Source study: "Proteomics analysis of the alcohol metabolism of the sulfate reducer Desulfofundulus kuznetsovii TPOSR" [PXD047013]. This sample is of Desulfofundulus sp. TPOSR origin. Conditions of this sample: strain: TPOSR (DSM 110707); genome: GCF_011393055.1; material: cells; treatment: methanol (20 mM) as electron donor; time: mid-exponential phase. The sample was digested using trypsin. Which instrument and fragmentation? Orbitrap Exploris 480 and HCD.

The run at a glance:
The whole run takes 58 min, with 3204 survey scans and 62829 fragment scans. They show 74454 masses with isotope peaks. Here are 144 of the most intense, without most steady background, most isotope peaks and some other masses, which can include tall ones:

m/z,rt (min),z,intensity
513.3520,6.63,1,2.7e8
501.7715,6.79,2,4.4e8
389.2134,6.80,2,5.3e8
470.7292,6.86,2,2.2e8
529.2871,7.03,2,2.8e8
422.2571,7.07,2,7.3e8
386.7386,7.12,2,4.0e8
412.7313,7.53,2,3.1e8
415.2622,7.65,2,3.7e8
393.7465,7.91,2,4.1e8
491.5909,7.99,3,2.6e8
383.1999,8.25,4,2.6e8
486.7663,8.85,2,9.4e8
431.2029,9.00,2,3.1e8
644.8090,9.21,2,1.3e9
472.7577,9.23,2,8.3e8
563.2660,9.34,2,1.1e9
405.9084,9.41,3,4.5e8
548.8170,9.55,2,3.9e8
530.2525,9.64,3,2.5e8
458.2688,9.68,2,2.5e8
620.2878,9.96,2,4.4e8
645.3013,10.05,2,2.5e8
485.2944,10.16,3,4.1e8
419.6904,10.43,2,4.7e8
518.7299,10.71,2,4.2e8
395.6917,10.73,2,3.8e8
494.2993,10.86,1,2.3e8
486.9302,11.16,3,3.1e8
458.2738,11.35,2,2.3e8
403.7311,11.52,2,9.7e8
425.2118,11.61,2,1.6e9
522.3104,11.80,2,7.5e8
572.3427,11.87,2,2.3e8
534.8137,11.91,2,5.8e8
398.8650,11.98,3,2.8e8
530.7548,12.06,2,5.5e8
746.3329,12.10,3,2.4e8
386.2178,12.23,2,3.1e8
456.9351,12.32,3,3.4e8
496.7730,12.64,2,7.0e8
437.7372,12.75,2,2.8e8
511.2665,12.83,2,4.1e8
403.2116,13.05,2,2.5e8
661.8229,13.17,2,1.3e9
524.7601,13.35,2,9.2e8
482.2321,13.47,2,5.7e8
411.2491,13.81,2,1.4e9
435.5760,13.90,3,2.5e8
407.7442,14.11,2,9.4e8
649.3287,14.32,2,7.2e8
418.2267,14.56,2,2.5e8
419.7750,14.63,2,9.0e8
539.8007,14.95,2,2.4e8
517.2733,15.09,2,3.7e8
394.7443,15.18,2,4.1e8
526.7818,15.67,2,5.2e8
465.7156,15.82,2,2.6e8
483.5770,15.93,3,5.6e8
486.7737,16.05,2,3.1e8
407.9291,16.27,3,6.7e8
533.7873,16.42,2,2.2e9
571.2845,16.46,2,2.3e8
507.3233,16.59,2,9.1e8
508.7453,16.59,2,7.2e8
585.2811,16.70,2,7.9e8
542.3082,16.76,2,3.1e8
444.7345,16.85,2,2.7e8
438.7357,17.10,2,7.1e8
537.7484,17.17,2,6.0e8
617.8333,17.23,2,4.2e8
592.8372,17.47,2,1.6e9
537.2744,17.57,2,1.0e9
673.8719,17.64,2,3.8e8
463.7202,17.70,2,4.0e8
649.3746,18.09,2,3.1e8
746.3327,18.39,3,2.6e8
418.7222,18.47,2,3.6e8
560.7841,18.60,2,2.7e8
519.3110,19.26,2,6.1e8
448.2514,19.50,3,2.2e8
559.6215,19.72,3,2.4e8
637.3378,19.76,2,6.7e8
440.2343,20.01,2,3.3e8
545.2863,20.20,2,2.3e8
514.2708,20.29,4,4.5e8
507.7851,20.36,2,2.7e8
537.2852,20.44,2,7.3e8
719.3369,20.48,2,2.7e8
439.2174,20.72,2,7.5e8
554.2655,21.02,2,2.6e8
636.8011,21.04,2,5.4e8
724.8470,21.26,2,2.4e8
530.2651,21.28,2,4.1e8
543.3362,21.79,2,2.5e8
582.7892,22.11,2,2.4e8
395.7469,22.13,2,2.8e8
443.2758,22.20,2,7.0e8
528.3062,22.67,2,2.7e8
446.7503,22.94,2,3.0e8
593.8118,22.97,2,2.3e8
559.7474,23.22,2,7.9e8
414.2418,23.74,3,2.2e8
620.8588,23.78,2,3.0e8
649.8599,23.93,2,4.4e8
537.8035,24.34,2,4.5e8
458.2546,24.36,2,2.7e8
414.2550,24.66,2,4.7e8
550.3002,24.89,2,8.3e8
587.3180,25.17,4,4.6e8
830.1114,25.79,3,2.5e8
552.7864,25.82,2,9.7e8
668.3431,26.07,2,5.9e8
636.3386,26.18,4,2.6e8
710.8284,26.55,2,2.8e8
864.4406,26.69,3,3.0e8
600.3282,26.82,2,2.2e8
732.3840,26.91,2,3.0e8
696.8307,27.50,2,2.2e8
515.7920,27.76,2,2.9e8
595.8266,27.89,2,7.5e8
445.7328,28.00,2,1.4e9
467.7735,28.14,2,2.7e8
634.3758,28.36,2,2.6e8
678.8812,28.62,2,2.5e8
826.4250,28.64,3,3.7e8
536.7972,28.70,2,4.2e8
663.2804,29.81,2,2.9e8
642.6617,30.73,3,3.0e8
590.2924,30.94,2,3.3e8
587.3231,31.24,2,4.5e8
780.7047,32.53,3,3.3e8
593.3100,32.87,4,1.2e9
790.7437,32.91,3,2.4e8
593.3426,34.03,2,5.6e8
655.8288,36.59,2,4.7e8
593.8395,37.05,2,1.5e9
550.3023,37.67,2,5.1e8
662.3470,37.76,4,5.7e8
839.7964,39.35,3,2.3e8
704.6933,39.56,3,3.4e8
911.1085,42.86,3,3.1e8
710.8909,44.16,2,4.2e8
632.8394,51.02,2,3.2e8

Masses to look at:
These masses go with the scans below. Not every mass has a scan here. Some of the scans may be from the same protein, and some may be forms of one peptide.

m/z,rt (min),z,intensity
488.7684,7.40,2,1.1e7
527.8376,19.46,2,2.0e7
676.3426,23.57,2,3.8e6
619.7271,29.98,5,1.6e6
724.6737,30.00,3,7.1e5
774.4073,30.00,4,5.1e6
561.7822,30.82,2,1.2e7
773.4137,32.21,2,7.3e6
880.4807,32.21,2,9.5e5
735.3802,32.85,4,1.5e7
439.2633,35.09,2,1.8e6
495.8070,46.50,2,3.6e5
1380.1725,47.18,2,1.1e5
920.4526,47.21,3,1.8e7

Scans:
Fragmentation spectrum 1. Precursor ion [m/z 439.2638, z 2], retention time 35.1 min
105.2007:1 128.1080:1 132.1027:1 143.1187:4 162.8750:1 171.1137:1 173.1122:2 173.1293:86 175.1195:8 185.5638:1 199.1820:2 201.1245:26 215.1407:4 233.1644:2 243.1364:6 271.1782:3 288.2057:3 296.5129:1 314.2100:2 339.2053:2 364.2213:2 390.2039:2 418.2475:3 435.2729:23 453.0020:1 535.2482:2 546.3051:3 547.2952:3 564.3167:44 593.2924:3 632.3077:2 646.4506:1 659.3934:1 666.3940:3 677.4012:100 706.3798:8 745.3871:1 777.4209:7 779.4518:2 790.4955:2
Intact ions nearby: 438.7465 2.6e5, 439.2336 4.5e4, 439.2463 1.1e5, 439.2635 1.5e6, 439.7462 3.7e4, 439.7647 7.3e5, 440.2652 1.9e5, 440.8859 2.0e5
Hits:
#1 SLLEFIR: very strong
What each peak is: 173.1293 [a2], 175.1195 [y1], 201.1245 [b2], 215.1407 [int LE-CO], 243.1364 [int LE], 271.1782 [y2-NH3], 288.2057 [y2], 314.2100 [b3], 339.2053 [y5²⁺], 390.2039 [int LEF], 418.2475 [y3-NH3], 435.2729 [y3], 546.3051 [y4-H2O], 547.2952 [y4-NH3], 564.3167 [y4], 659.3934 [y5-H2O], 677.4012 [y5], 790.4955 [y6]

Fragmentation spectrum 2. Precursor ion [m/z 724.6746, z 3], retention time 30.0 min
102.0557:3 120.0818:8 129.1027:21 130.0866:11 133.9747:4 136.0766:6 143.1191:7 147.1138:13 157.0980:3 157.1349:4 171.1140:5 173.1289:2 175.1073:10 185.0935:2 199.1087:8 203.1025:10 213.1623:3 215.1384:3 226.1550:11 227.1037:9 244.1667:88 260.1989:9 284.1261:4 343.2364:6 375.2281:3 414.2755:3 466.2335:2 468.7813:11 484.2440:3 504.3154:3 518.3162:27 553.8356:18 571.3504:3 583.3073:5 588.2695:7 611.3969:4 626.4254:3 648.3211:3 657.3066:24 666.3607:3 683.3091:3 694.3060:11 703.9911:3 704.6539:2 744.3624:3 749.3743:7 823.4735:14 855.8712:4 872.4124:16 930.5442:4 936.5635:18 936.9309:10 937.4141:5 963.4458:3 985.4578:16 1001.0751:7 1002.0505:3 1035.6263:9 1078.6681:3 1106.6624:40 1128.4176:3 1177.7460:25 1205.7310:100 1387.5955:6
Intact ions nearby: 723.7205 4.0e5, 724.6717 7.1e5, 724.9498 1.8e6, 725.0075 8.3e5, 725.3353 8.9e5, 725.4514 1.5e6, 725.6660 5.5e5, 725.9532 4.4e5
Hits:
#1 TTPEGSIVPDAGFETGTDDLK with a sodium ion in place of a proton (+21.982 Da); the site is not settled: strong
What each peak is: 102.0557 [imm E], 120.0818 [imm F], 129.1027 [y1-H2O], 130.0866 [y1-NH3], 147.1138 [y1], 175.1073 [a2], 185.0935 [b2-H2O], 203.1025 [b2], 260.1989 [y2], 284.1261 [int PEG], 375.2281 [y3], 484.2440 [int PEGSI], 583.3073 [int PEGSIV], 588.2695 [y11²⁺], 648.3211 [y6], 657.3066 [y19³⁺], 694.3060 [y13²⁺], 749.3743 [y7], 872.4124 [y17²⁺], 936.9309 [y18²⁺], 985.4578 [y19²⁺], 1387.5955 [y13]

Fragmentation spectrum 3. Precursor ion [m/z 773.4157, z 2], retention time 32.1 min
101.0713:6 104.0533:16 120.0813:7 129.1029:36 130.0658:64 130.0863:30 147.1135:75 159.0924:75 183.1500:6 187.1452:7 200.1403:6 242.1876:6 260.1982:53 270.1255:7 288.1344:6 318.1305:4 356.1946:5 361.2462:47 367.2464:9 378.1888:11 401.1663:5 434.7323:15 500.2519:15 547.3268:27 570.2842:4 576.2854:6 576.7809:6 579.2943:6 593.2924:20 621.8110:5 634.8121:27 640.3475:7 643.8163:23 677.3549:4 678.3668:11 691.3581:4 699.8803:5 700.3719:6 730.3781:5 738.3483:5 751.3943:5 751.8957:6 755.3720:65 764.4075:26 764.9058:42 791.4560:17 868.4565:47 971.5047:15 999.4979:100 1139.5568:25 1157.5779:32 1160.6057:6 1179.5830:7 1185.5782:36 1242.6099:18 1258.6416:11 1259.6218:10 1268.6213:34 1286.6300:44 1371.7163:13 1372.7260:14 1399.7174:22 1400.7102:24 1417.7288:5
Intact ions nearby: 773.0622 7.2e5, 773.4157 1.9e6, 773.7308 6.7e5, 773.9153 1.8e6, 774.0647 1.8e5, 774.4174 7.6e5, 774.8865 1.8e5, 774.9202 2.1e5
Hits:
#1 PLRGSEDIMWTIK: very strong
What each peak is: 104.0533 [imm M], 129.1029 [y1-H2O], 130.0863 [y1-NH3], 147.1135 [y1], 159.0924 [imm W], 183.1500 [a2], 242.1876 [y2-H2O], 260.1982 [y2], 270.1255 [int WT-H2O], 288.1344 [int WT], 318.1305 [int MW], 361.2462 [y3], 367.2464 [b3], 378.1888 [b7²⁺], 434.7323 [b8²⁺], 500.2519 [b9²⁺], 547.3268 [y4], 593.2924 [b10²⁺], 634.8121 [b11-H2O²⁺], 640.3475 [b6], 643.8163 [b11²⁺], 678.3668 [y5], 691.3581 [b12-H2O²⁺], 738.3483 [b7-NH3], 755.3720 [b7], 764.4075 [precursor-H2O²⁺], 764.9058 [precursor-NH3²⁺], 791.4560 [y6], 868.4565 [b8], 971.5047 [a9], 999.4979 [b9], 1157.5779 [a10], 1179.5830 [y10], 1185.5782 [b10], 1268.6213 [b11-H2O], 1286.6300 [b11], 1371.7163 [a12], 1372.7260 [a12+i], 1399.7174 [b12], 1400.7102 [b12+i]

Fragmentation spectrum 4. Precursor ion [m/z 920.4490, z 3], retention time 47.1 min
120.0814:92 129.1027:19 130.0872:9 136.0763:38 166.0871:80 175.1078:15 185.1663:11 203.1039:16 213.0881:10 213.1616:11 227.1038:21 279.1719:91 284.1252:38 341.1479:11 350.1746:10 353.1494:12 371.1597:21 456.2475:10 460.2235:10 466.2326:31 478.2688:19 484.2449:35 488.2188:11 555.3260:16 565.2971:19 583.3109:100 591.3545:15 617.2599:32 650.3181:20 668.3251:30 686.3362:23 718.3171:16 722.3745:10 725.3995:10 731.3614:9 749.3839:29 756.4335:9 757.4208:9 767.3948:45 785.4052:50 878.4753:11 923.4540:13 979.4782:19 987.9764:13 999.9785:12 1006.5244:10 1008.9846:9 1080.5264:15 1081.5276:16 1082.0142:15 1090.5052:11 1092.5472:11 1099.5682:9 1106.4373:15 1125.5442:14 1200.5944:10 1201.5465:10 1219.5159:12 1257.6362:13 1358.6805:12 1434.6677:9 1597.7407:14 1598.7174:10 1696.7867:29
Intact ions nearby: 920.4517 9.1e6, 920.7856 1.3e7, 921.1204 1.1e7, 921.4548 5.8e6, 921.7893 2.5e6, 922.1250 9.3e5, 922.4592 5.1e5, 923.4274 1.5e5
Hits:
#1 TTPEGSIVPDAGFETGTDDLKSYVLF: strong
What each peak is: 120.0814 [imm F], 136.0763 [imm Y], 166.0871 [y1], 175.1078 [a2], 185.1663 [int IV-CO], 203.1039 [b2], 213.0881 [int PD], 213.1616 [int IV], 227.1038 [int PE], 279.1719 [y2], 284.1252 [int PEG], 341.1479 [int PDAG], 350.1746 [int SYV], 371.1597 [int PEGS], 478.2688 [int KSYV], 484.2449 [int PEGSI], 583.3109 [int PEGSIV], 617.2599 [int PDAGFE], 668.3251 [b7-H2O], 686.3362 [b7], 756.4335 [y6], 767.3948 [b8-H2O], 785.4052 [b8], 979.4782 [b10-H2O], 987.9764 [y18²⁺], 1099.5682 [y9], 1125.5442 [b12], 1200.5944 [y10], 1257.6362 [y11], 1358.6805 [y12]

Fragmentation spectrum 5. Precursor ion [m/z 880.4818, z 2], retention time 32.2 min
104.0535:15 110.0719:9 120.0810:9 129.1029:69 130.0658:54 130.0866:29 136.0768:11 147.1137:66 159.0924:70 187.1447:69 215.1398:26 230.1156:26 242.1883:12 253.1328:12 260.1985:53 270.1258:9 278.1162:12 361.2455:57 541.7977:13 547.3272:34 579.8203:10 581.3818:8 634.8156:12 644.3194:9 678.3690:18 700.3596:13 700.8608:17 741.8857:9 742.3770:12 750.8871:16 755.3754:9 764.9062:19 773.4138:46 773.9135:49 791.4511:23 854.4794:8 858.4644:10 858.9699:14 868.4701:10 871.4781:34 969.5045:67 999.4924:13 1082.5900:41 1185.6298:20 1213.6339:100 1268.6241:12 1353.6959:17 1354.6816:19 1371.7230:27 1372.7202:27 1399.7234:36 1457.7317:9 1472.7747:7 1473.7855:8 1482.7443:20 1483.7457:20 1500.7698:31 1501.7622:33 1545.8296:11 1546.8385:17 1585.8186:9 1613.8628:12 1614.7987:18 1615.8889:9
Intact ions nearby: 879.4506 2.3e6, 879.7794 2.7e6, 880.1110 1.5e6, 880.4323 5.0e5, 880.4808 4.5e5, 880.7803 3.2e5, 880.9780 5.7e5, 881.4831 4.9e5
Against scan 3, the neutral mass is about 214.13 Da heavier. The two peak together, so the shorter may have broken off the longer in the ion source. Shared peaks include scan 3's y1, y2, y3, y4, y5 and y6. Moved by the same mass, divided by the ion's charge: scan 3's b3 to 581.3818 (b5 here), b6 to 854.4794 (b8 here), b7 to 969.5045 (b9 here), b8 to 1082.5900 (b10 here), b8²⁺ to 541.7977 (b10²⁺ here).
Hits:
#1 TIPLRGSEDIMWTIK: very strong
What each peak is: 104.0535 [imm M], 129.1029 [y1-H2O], 130.0866 [y1-NH3], 147.1137 [y1], 159.0924 [imm W], 187.1447 [a2], 215.1398 [b2], 242.1883 [y2-H2O], 260.1985 [y2], 361.2455 [y3], 541.7977 [b10²⁺], 547.3272 [y4], 581.3818 [b5], 678.3690 [y5], 700.3596 [b12²⁺], 700.8608 [b12²⁺+i], 741.8857 [b13-H2O²⁺], 742.3770 [b13-NH3²⁺], 750.8871 [b13²⁺], 764.9062 [y13-NH3²⁺], 773.4138 [y13²⁺], 773.9135 [y13²⁺+i], 791.4511 [y6], 854.4794 [b8], 871.4781 [precursor-H2O²⁺], 969.5045 [b9], 1082.5900 [b10], 1185.6298 [a11], 1213.6339 [b11], 1371.7230 [a12], 1372.7202 [a12+i], 1399.7234 [b12], 1472.7747 [a13], 1473.7855 [a13+i], 1482.7443 [b13-H2O], 1483.7457 [b13-NH3], 1500.7698 [b13], 1501.7622 [b13+i], 1545.8296 [y13], 1546.8385 [y13+i], 1613.8628 [b14]

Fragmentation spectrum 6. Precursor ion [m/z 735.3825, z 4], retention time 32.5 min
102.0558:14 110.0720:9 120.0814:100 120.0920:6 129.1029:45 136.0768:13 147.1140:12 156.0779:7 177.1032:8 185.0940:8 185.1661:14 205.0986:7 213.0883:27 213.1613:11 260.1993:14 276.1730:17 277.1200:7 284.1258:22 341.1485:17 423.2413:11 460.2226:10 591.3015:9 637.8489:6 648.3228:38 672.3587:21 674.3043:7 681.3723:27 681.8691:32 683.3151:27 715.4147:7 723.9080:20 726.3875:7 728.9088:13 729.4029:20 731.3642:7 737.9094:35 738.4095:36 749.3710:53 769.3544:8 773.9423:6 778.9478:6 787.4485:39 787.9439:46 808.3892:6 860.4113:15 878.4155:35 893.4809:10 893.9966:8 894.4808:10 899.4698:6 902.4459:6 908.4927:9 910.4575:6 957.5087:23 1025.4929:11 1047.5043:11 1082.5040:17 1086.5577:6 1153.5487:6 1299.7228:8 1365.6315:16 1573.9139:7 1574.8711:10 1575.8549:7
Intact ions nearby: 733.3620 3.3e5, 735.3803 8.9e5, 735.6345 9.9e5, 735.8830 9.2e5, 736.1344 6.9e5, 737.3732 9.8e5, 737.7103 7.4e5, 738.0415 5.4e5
Against scan 2, this peptide measures about 766.50 Da heavier. The peaks in common include that scan's y1, y2, y6 and y7.
Hits:
#1 FKFPIRTTPEGSIVPDAGFETGTDDLK: very strong
What each peak is: 102.0558 [imm E], 120.0814 [imm F], 129.1029 [y1-H2O], 147.1140 [y1], 177.1032 [int GF-CO], 185.0940 [int PD-CO], 185.1661 [int IV-CO], 205.0986 [int GF], 213.0883 [int PD], 213.1613 [int IV], 260.1993 [y2], 276.1730 [b2], 277.1200 [int FE], 284.1258 [int PEG], 341.1485 [int PDAG], 423.2413 [b3], 591.3015 [y5], 637.8489 [b11²⁺], 648.3228 [y6], 672.3587 [b12-H2O²⁺], 674.3043 [y13-H2O²⁺], 681.3723 [b12²⁺], 681.8691 [b12²⁺+i], 683.3151 [y13²⁺], 728.9088 [b13-H2O²⁺], 729.4029 [b13-NH3²⁺], 731.3642 [y7-H2O], 737.9094 [b13²⁺], 738.4095 [b13²⁺+i], 749.3710 [y7], 787.4485 [b14²⁺], 787.9439 [b14²⁺+i], 860.4113 [y8-H2O], 878.4155 [y8], 893.4809 [b16²⁺], 957.5087 [b18²⁺], 1025.4929 [y9], 1082.5040 [y10], 1086.5577 [b20-H2O²⁺], 1153.5487 [y11], 1365.6315 [y13]

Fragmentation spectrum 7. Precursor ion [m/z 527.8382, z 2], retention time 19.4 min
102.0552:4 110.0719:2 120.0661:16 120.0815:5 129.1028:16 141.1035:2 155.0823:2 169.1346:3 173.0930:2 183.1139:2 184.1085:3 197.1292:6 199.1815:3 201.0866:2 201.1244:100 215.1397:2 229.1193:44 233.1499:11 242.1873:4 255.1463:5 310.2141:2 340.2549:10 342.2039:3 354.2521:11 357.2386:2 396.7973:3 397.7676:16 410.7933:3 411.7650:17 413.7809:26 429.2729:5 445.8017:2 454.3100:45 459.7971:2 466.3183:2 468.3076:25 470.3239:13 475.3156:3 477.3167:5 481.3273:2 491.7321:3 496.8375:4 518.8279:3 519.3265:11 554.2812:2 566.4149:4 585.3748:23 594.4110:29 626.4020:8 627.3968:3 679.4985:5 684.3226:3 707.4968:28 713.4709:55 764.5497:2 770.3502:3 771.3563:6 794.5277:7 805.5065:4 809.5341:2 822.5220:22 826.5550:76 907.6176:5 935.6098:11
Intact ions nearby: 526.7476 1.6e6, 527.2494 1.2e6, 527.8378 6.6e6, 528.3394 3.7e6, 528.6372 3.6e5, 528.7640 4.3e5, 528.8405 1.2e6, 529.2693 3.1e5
Hits:
#1 DILKRPVIT: very strong
What each peak is: 102.0552 [y1-H2O], 120.0661 [y1], 169.1346 [int PV-CO], 197.1292 [int PV], 201.1244 [a2], 215.1397 [y2-H2O], 229.1193 [b2], 233.1499 [y2], 242.1873 [int LK], 310.2141 [int PVI], 342.2039 [b3], 357.2386 [y6²⁺], 411.7650 [b7²⁺], 413.7809 [y7²⁺], 429.2729 [y4], 459.7971 [b8-NH3²⁺], 466.3183 [int RPVI], 468.3076 [b8²⁺], 470.3239 [y8²⁺], 481.3273 [int KRPV], 518.8279 [precursor-H2O²⁺], 519.3265 [precursor-NH3²⁺], 585.3748 [y5], 626.4020 [b5], 713.4709 [y6], 794.5277 [a7], 809.5341 [y7-NH3], 822.5220 [b7], 826.5550 [y7], 907.6176 [a8], 935.6098 [b8]

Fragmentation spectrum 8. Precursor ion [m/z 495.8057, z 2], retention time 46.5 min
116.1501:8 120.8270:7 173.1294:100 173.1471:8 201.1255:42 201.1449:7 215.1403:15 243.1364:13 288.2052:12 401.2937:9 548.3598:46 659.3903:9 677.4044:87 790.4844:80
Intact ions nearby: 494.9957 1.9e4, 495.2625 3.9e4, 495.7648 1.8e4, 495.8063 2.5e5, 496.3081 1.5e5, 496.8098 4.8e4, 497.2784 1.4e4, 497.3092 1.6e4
Against scan 1, this peptide measures about 113.08 Da heavier. Recurring here: scan 1's b2. Shifted by that mass: scan 1's y1 to 288.2052 (y2 here), y2 to 401.2937 (y3 here), y3 to 548.3598 (y4 here), y4 to 677.4044 (y5 here), y5 to 790.4844 (y6 here).
Hits:
#1 SLLEFIRL: very strong
What each peak is: 173.1294 [a2], 201.1255 [b2], 215.1403 [int LE-CO], 243.1364 [int LE], 288.2052 [y2], 401.2937 [y3], 548.3598 [y4], 659.3903 [y5-H2O], 677.4044 [y5], 790.4844 [y6]

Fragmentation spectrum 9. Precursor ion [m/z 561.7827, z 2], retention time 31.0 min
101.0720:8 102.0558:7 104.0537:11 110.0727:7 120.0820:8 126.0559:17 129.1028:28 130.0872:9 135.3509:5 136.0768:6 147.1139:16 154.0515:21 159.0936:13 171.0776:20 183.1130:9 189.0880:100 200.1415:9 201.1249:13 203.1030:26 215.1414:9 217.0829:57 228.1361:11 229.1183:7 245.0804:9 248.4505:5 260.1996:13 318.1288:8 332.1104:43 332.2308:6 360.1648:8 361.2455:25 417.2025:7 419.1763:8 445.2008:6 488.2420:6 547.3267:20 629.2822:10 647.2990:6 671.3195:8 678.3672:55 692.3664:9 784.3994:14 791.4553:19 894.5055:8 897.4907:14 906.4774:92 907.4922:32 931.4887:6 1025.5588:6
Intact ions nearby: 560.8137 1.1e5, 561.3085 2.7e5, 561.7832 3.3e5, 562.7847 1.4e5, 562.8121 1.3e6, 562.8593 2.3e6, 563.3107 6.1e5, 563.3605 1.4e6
Compared with scan 3, the neutral mass is about 423.27 Da lighter. Shared peaks include scan 3's y1, y2, y3, y4, y5 and y6. Shifted by that mass: scan 3's b6 to 217.0829 (b2 here), b7 to 332.1104 (b3 here), b8 to 445.2008 (b4 here).
Hits:
#1 SEDIMWTIK: very strong
What each peak is: 102.0558 [imm E], 104.0537 [imm M], 129.1028 [y1-H2O], 130.0872 [y1-NH3], 147.1139 [y1], 159.0936 [imm W], 189.0880 [a2], 201.1249 [int DI-CO], 215.1414 [int TI], 217.0829 [b2], 229.1183 [int DI], 245.0804 [int ED], 260.1996 [y2], 318.1288 [int MW], 332.1104 [b3], 361.2455 [y3], 417.2025 [a4], 419.1763 [int MWT], 445.2008 [b4], 547.3267 [y4], 678.3672 [y5], 791.4553 [y6], 906.4774 [y7]

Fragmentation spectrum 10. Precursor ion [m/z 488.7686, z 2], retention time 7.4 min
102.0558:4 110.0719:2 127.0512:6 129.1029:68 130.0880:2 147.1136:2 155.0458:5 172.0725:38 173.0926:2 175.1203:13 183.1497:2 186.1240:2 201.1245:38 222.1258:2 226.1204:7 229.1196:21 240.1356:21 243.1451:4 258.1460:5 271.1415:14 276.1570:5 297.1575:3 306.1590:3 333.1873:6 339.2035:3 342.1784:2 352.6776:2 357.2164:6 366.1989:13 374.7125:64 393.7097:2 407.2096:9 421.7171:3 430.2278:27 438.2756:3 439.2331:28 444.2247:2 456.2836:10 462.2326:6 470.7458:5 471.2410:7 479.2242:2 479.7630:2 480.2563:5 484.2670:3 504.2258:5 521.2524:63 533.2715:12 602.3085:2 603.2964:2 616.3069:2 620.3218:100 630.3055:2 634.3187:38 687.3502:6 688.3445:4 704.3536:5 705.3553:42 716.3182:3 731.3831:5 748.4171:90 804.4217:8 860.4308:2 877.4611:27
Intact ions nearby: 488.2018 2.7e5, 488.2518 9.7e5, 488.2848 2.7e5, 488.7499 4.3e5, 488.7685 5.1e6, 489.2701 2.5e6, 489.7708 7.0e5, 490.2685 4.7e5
Hits:
#1 VEKVNTMR: very strong
What each peak is: 102.0558 [imm E], 175.1203 [y1], 201.1245 [a2], 229.1196 [b2], 240.1356 [int EK-H2O], 258.1460 [int EK], 306.1590 [y2], 339.2035 [b3-H2O], 357.2164 [b3], 366.1989 [y6-NH3²⁺], 374.7125 [y6²⁺], 407.2096 [y3], 430.2278 [y7-H2O²⁺], 438.2756 [b4-H2O], 439.2331 [y7²⁺], 456.2836 [b4], 479.7630 [precursor-H2O²⁺], 480.2563 [precursor-NH3²⁺], 504.2258 [y4-NH3], 521.2524 [y4], 602.3085 [y5-H2O], 603.2964 [y5-NH3], 620.3218 [y5], 748.4171 [y6], 860.4308 [y7-NH3], 877.4611 [y7]

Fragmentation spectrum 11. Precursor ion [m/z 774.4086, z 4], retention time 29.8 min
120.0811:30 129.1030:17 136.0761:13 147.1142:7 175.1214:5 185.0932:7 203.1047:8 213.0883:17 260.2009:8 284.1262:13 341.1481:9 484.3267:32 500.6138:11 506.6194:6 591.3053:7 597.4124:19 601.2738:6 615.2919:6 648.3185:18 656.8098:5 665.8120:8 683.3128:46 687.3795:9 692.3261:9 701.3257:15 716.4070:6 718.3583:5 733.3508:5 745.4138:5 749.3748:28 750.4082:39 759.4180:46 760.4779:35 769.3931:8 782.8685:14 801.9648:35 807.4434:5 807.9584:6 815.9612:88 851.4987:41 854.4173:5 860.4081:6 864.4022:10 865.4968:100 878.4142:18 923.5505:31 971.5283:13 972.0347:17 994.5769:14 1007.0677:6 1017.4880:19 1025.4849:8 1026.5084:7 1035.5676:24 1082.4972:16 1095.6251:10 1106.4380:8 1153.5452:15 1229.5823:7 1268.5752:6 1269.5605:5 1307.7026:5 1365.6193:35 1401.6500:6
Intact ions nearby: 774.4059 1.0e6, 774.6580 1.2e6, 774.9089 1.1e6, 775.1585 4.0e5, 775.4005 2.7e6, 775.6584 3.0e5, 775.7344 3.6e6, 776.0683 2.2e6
Relative to scan 6, this peptide measures about 156.10 Da heavier. Shared peaks include scan 6's y6, y7, y8, y9, y10, y11, y13 and y13²⁺. Shifted by that mass, divided by the ion's charge: scan 6's b12²⁺ to 759.4180 (b13²⁺ here), b13²⁺ to 815.9612 (b14²⁺ here), b14²⁺ to 865.4968 (b15²⁺ here), b16²⁺ to 971.5283 (b17²⁺ here), b18²⁺ to 1035.5676 (b19²⁺ here).
Hits:
#1 RFKFPIRTTPEGSIVPDAGFETGTDDLK: very strong
What each peak is: 120.0811 [imm F], 129.1030 [y1-H2O], 147.1142 [y1], 185.0932 [int PD-CO], 203.1047 [int TT], 213.0883 [int PD], 260.2009 [y2], 284.1262 [int PEG], 341.1481 [int PDAG], 506.6194 [b13³⁺], 591.3053 [y5], 648.3185 [y6], 683.3128 [y13²⁺], 687.3795 [b11²⁺], 749.3748 [y7], 750.4082 [b13-H2O²⁺], 759.4180 [b13²⁺], 769.3931 [y22³⁺], 807.4434 [b14-NH3²⁺], 815.9612 [b14²⁺], 860.4081 [y8-H2O], 865.4968 [b15²⁺], 878.4142 [y8], 971.5283 [b17²⁺], 972.0347 [b17²⁺+i], 1007.0677 [b18²⁺], 1025.4849 [y9], 1035.5676 [b19²⁺], 1082.4972 [y10], 1153.5452 [y11], 1268.5752 [y12], 1365.6193 [y13]
Further peaks fit a co-eluting peptide: YGKDHPVGYPDTAYYLPVIR/3 at m/z 775.40, with 175.1214 [y1], 484.3267 [y4], 597.4124 [y5], 601.2738 [b5], 760.4779 [y6], 854.4173 [b8], 994.5769 [y8], 1017.4880 [b9], 1095.6251 [y9], 1307.7026 [y11], 1401.6500 [b13]

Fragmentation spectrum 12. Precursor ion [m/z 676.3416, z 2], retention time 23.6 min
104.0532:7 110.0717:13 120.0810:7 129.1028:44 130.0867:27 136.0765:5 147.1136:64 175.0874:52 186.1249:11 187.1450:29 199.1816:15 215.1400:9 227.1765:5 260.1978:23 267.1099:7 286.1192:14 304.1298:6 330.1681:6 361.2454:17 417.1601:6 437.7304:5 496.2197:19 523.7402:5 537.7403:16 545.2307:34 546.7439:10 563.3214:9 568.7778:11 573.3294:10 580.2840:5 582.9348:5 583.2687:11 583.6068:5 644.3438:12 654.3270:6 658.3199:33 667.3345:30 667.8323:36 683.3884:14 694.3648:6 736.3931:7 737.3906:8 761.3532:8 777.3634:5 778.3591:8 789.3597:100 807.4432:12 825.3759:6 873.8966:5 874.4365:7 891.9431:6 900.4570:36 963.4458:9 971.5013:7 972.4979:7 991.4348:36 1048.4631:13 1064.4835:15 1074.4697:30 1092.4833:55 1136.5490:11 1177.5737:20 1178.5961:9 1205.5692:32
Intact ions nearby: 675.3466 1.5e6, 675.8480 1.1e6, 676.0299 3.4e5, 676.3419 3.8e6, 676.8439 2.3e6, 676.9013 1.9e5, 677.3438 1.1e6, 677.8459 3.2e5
Against scan 3, this peptide measures about 194.15 Da lighter. The peaks in common include that scan's y1, y2 and y3. Shifted by that mass, divided by the ion's charge: that scan's b10 to 991.4348 (b8 here), b10²⁺ to 496.2197 (b8²⁺ here), b11 to 1092.4833 (b9 here), b11²⁺ to 546.7439 (b9²⁺ here), b12 to 1205.5692 (b10 here).
Hits:
#1 RGSEDIMW(+15.99)TIK: very strong
What each peak is: 104.0532 [imm M], 129.1028 [y1-H2O], 130.0867 [y1-NH3], 147.1136 [y1], 187.1450 [int TI-CO], 215.1400 [int TI], 260.1978 [y2], 286.1192 [int W(+15.99)T-H2O], 304.1298 [int W(+15.99)T], 361.2454 [y3], 496.2197 [b8²⁺], 537.7403 [b9-H2O²⁺], 545.2307 [b5], 546.7439 [b9²⁺], 563.3214 [y4], 658.3199 [b6], 667.3345 [precursor-H2O²⁺], 667.8323 [precursor-NH3²⁺], 694.3648 [y5], 789.3597 [b7], 807.4432 [y6], 963.4458 [a8], 991.4348 [b8], 1064.4835 [a9], 1074.4697 [b9-H2O], 1092.4833 [b9], 1177.5737 [y10-H2O], 1205.5692 [b10]

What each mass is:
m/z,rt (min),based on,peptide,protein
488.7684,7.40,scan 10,VEKVNTMR,rplW
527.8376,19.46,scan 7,DILKRPVIT,rplW
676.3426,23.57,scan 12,RGSEDIMW(+15.99)TIK,Dissimilatory adenylylsulfate reductase beta subunit (A0A1M6L4Y0)
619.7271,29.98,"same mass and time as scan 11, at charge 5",RFKFPIRTTPEGSIVPDAGFETGTDDLK,Dissimilatory adenylylsulfate reductase beta subunit (A0A1M6L4Y0)
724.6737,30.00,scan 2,"TTPEGSIVPDAGFETGTDDLK plus a sodium ion in place of a proton (+21.982 Da), site not determined",Dissimilatory adenylylsulfate reductase beta subunit (A0A1M6L4Y0)
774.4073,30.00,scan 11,RFKFPIRTTPEGSIVPDAGFETGTDDLK,Dissimilatory adenylylsulfate reductase beta subunit (A0A1M6L4Y0)
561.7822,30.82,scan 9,SEDIMWTIK,Dissimilatory adenylylsulfate reductase beta subunit (A0A1M6L4Y0)
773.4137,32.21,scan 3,PLRGSEDIMWTIK,Dissimilatory adenylylsulfate reductase beta subunit (A0A1M6L4Y0)
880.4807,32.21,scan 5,TIPLRGSEDIMWTIK,Dissimilatory adenylylsulfate reductase beta subunit (A0A1M6L4Y0)
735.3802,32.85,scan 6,FKFPIRTTPEGSIVPDAGFETGTDDLK,Dissimilatory adenylylsulfate reductase beta subunit (A0A1M6L4Y0)
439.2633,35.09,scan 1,SLLEFIR,"Sensor_kinase_SpoOB-type, alpha-helical domain (A0A1M6FIA0)"
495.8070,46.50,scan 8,SLLEFIRL,"Sensor_kinase_SpoOB-type, alpha-helical domain (A0A1M6FIA0)"
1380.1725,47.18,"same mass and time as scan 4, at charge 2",TTPEGSIVPDAGFETGTDDLKSYVLF,Dissimilatory adenylylsulfate reductase beta subunit (A0A1M6L4Y0)
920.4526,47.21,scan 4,TTPEGSIVPDAGFETGTDDLKSYVLF,Dissimilatory adenylylsulfate reductase beta subunit (A0A1M6L4Y0)

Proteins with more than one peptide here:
- Scans 1 and 8: 2 peptides of Sensor_kinase_SpoOB-type, alpha-helical domain (SAMN02745219_01478, A0A1M6FIA0, Desulfofundulus thermosubterraneus). These scans cover residues 5-12 of its 190 residues.
- Scans 2, 3, 4, 5, 6, 9, 11 and 12: 8 peptides of Dissimilatory adenylylsulfate reductase beta subunit (SAMN02745219_03057, A0A1M6L4Y0, Desulfofundulus thermosubterraneus). These scans cover residues 77-91 and 99-131 of its 146 residues.
- Scans 7 and 10: 2 peptides of Large ribosomal subunit protein uL23 (rplW, A0A1M6G810, Desulfofundulus thermosubterraneus). These scans cover residues 6-14 and 51-58 of its 95 residues.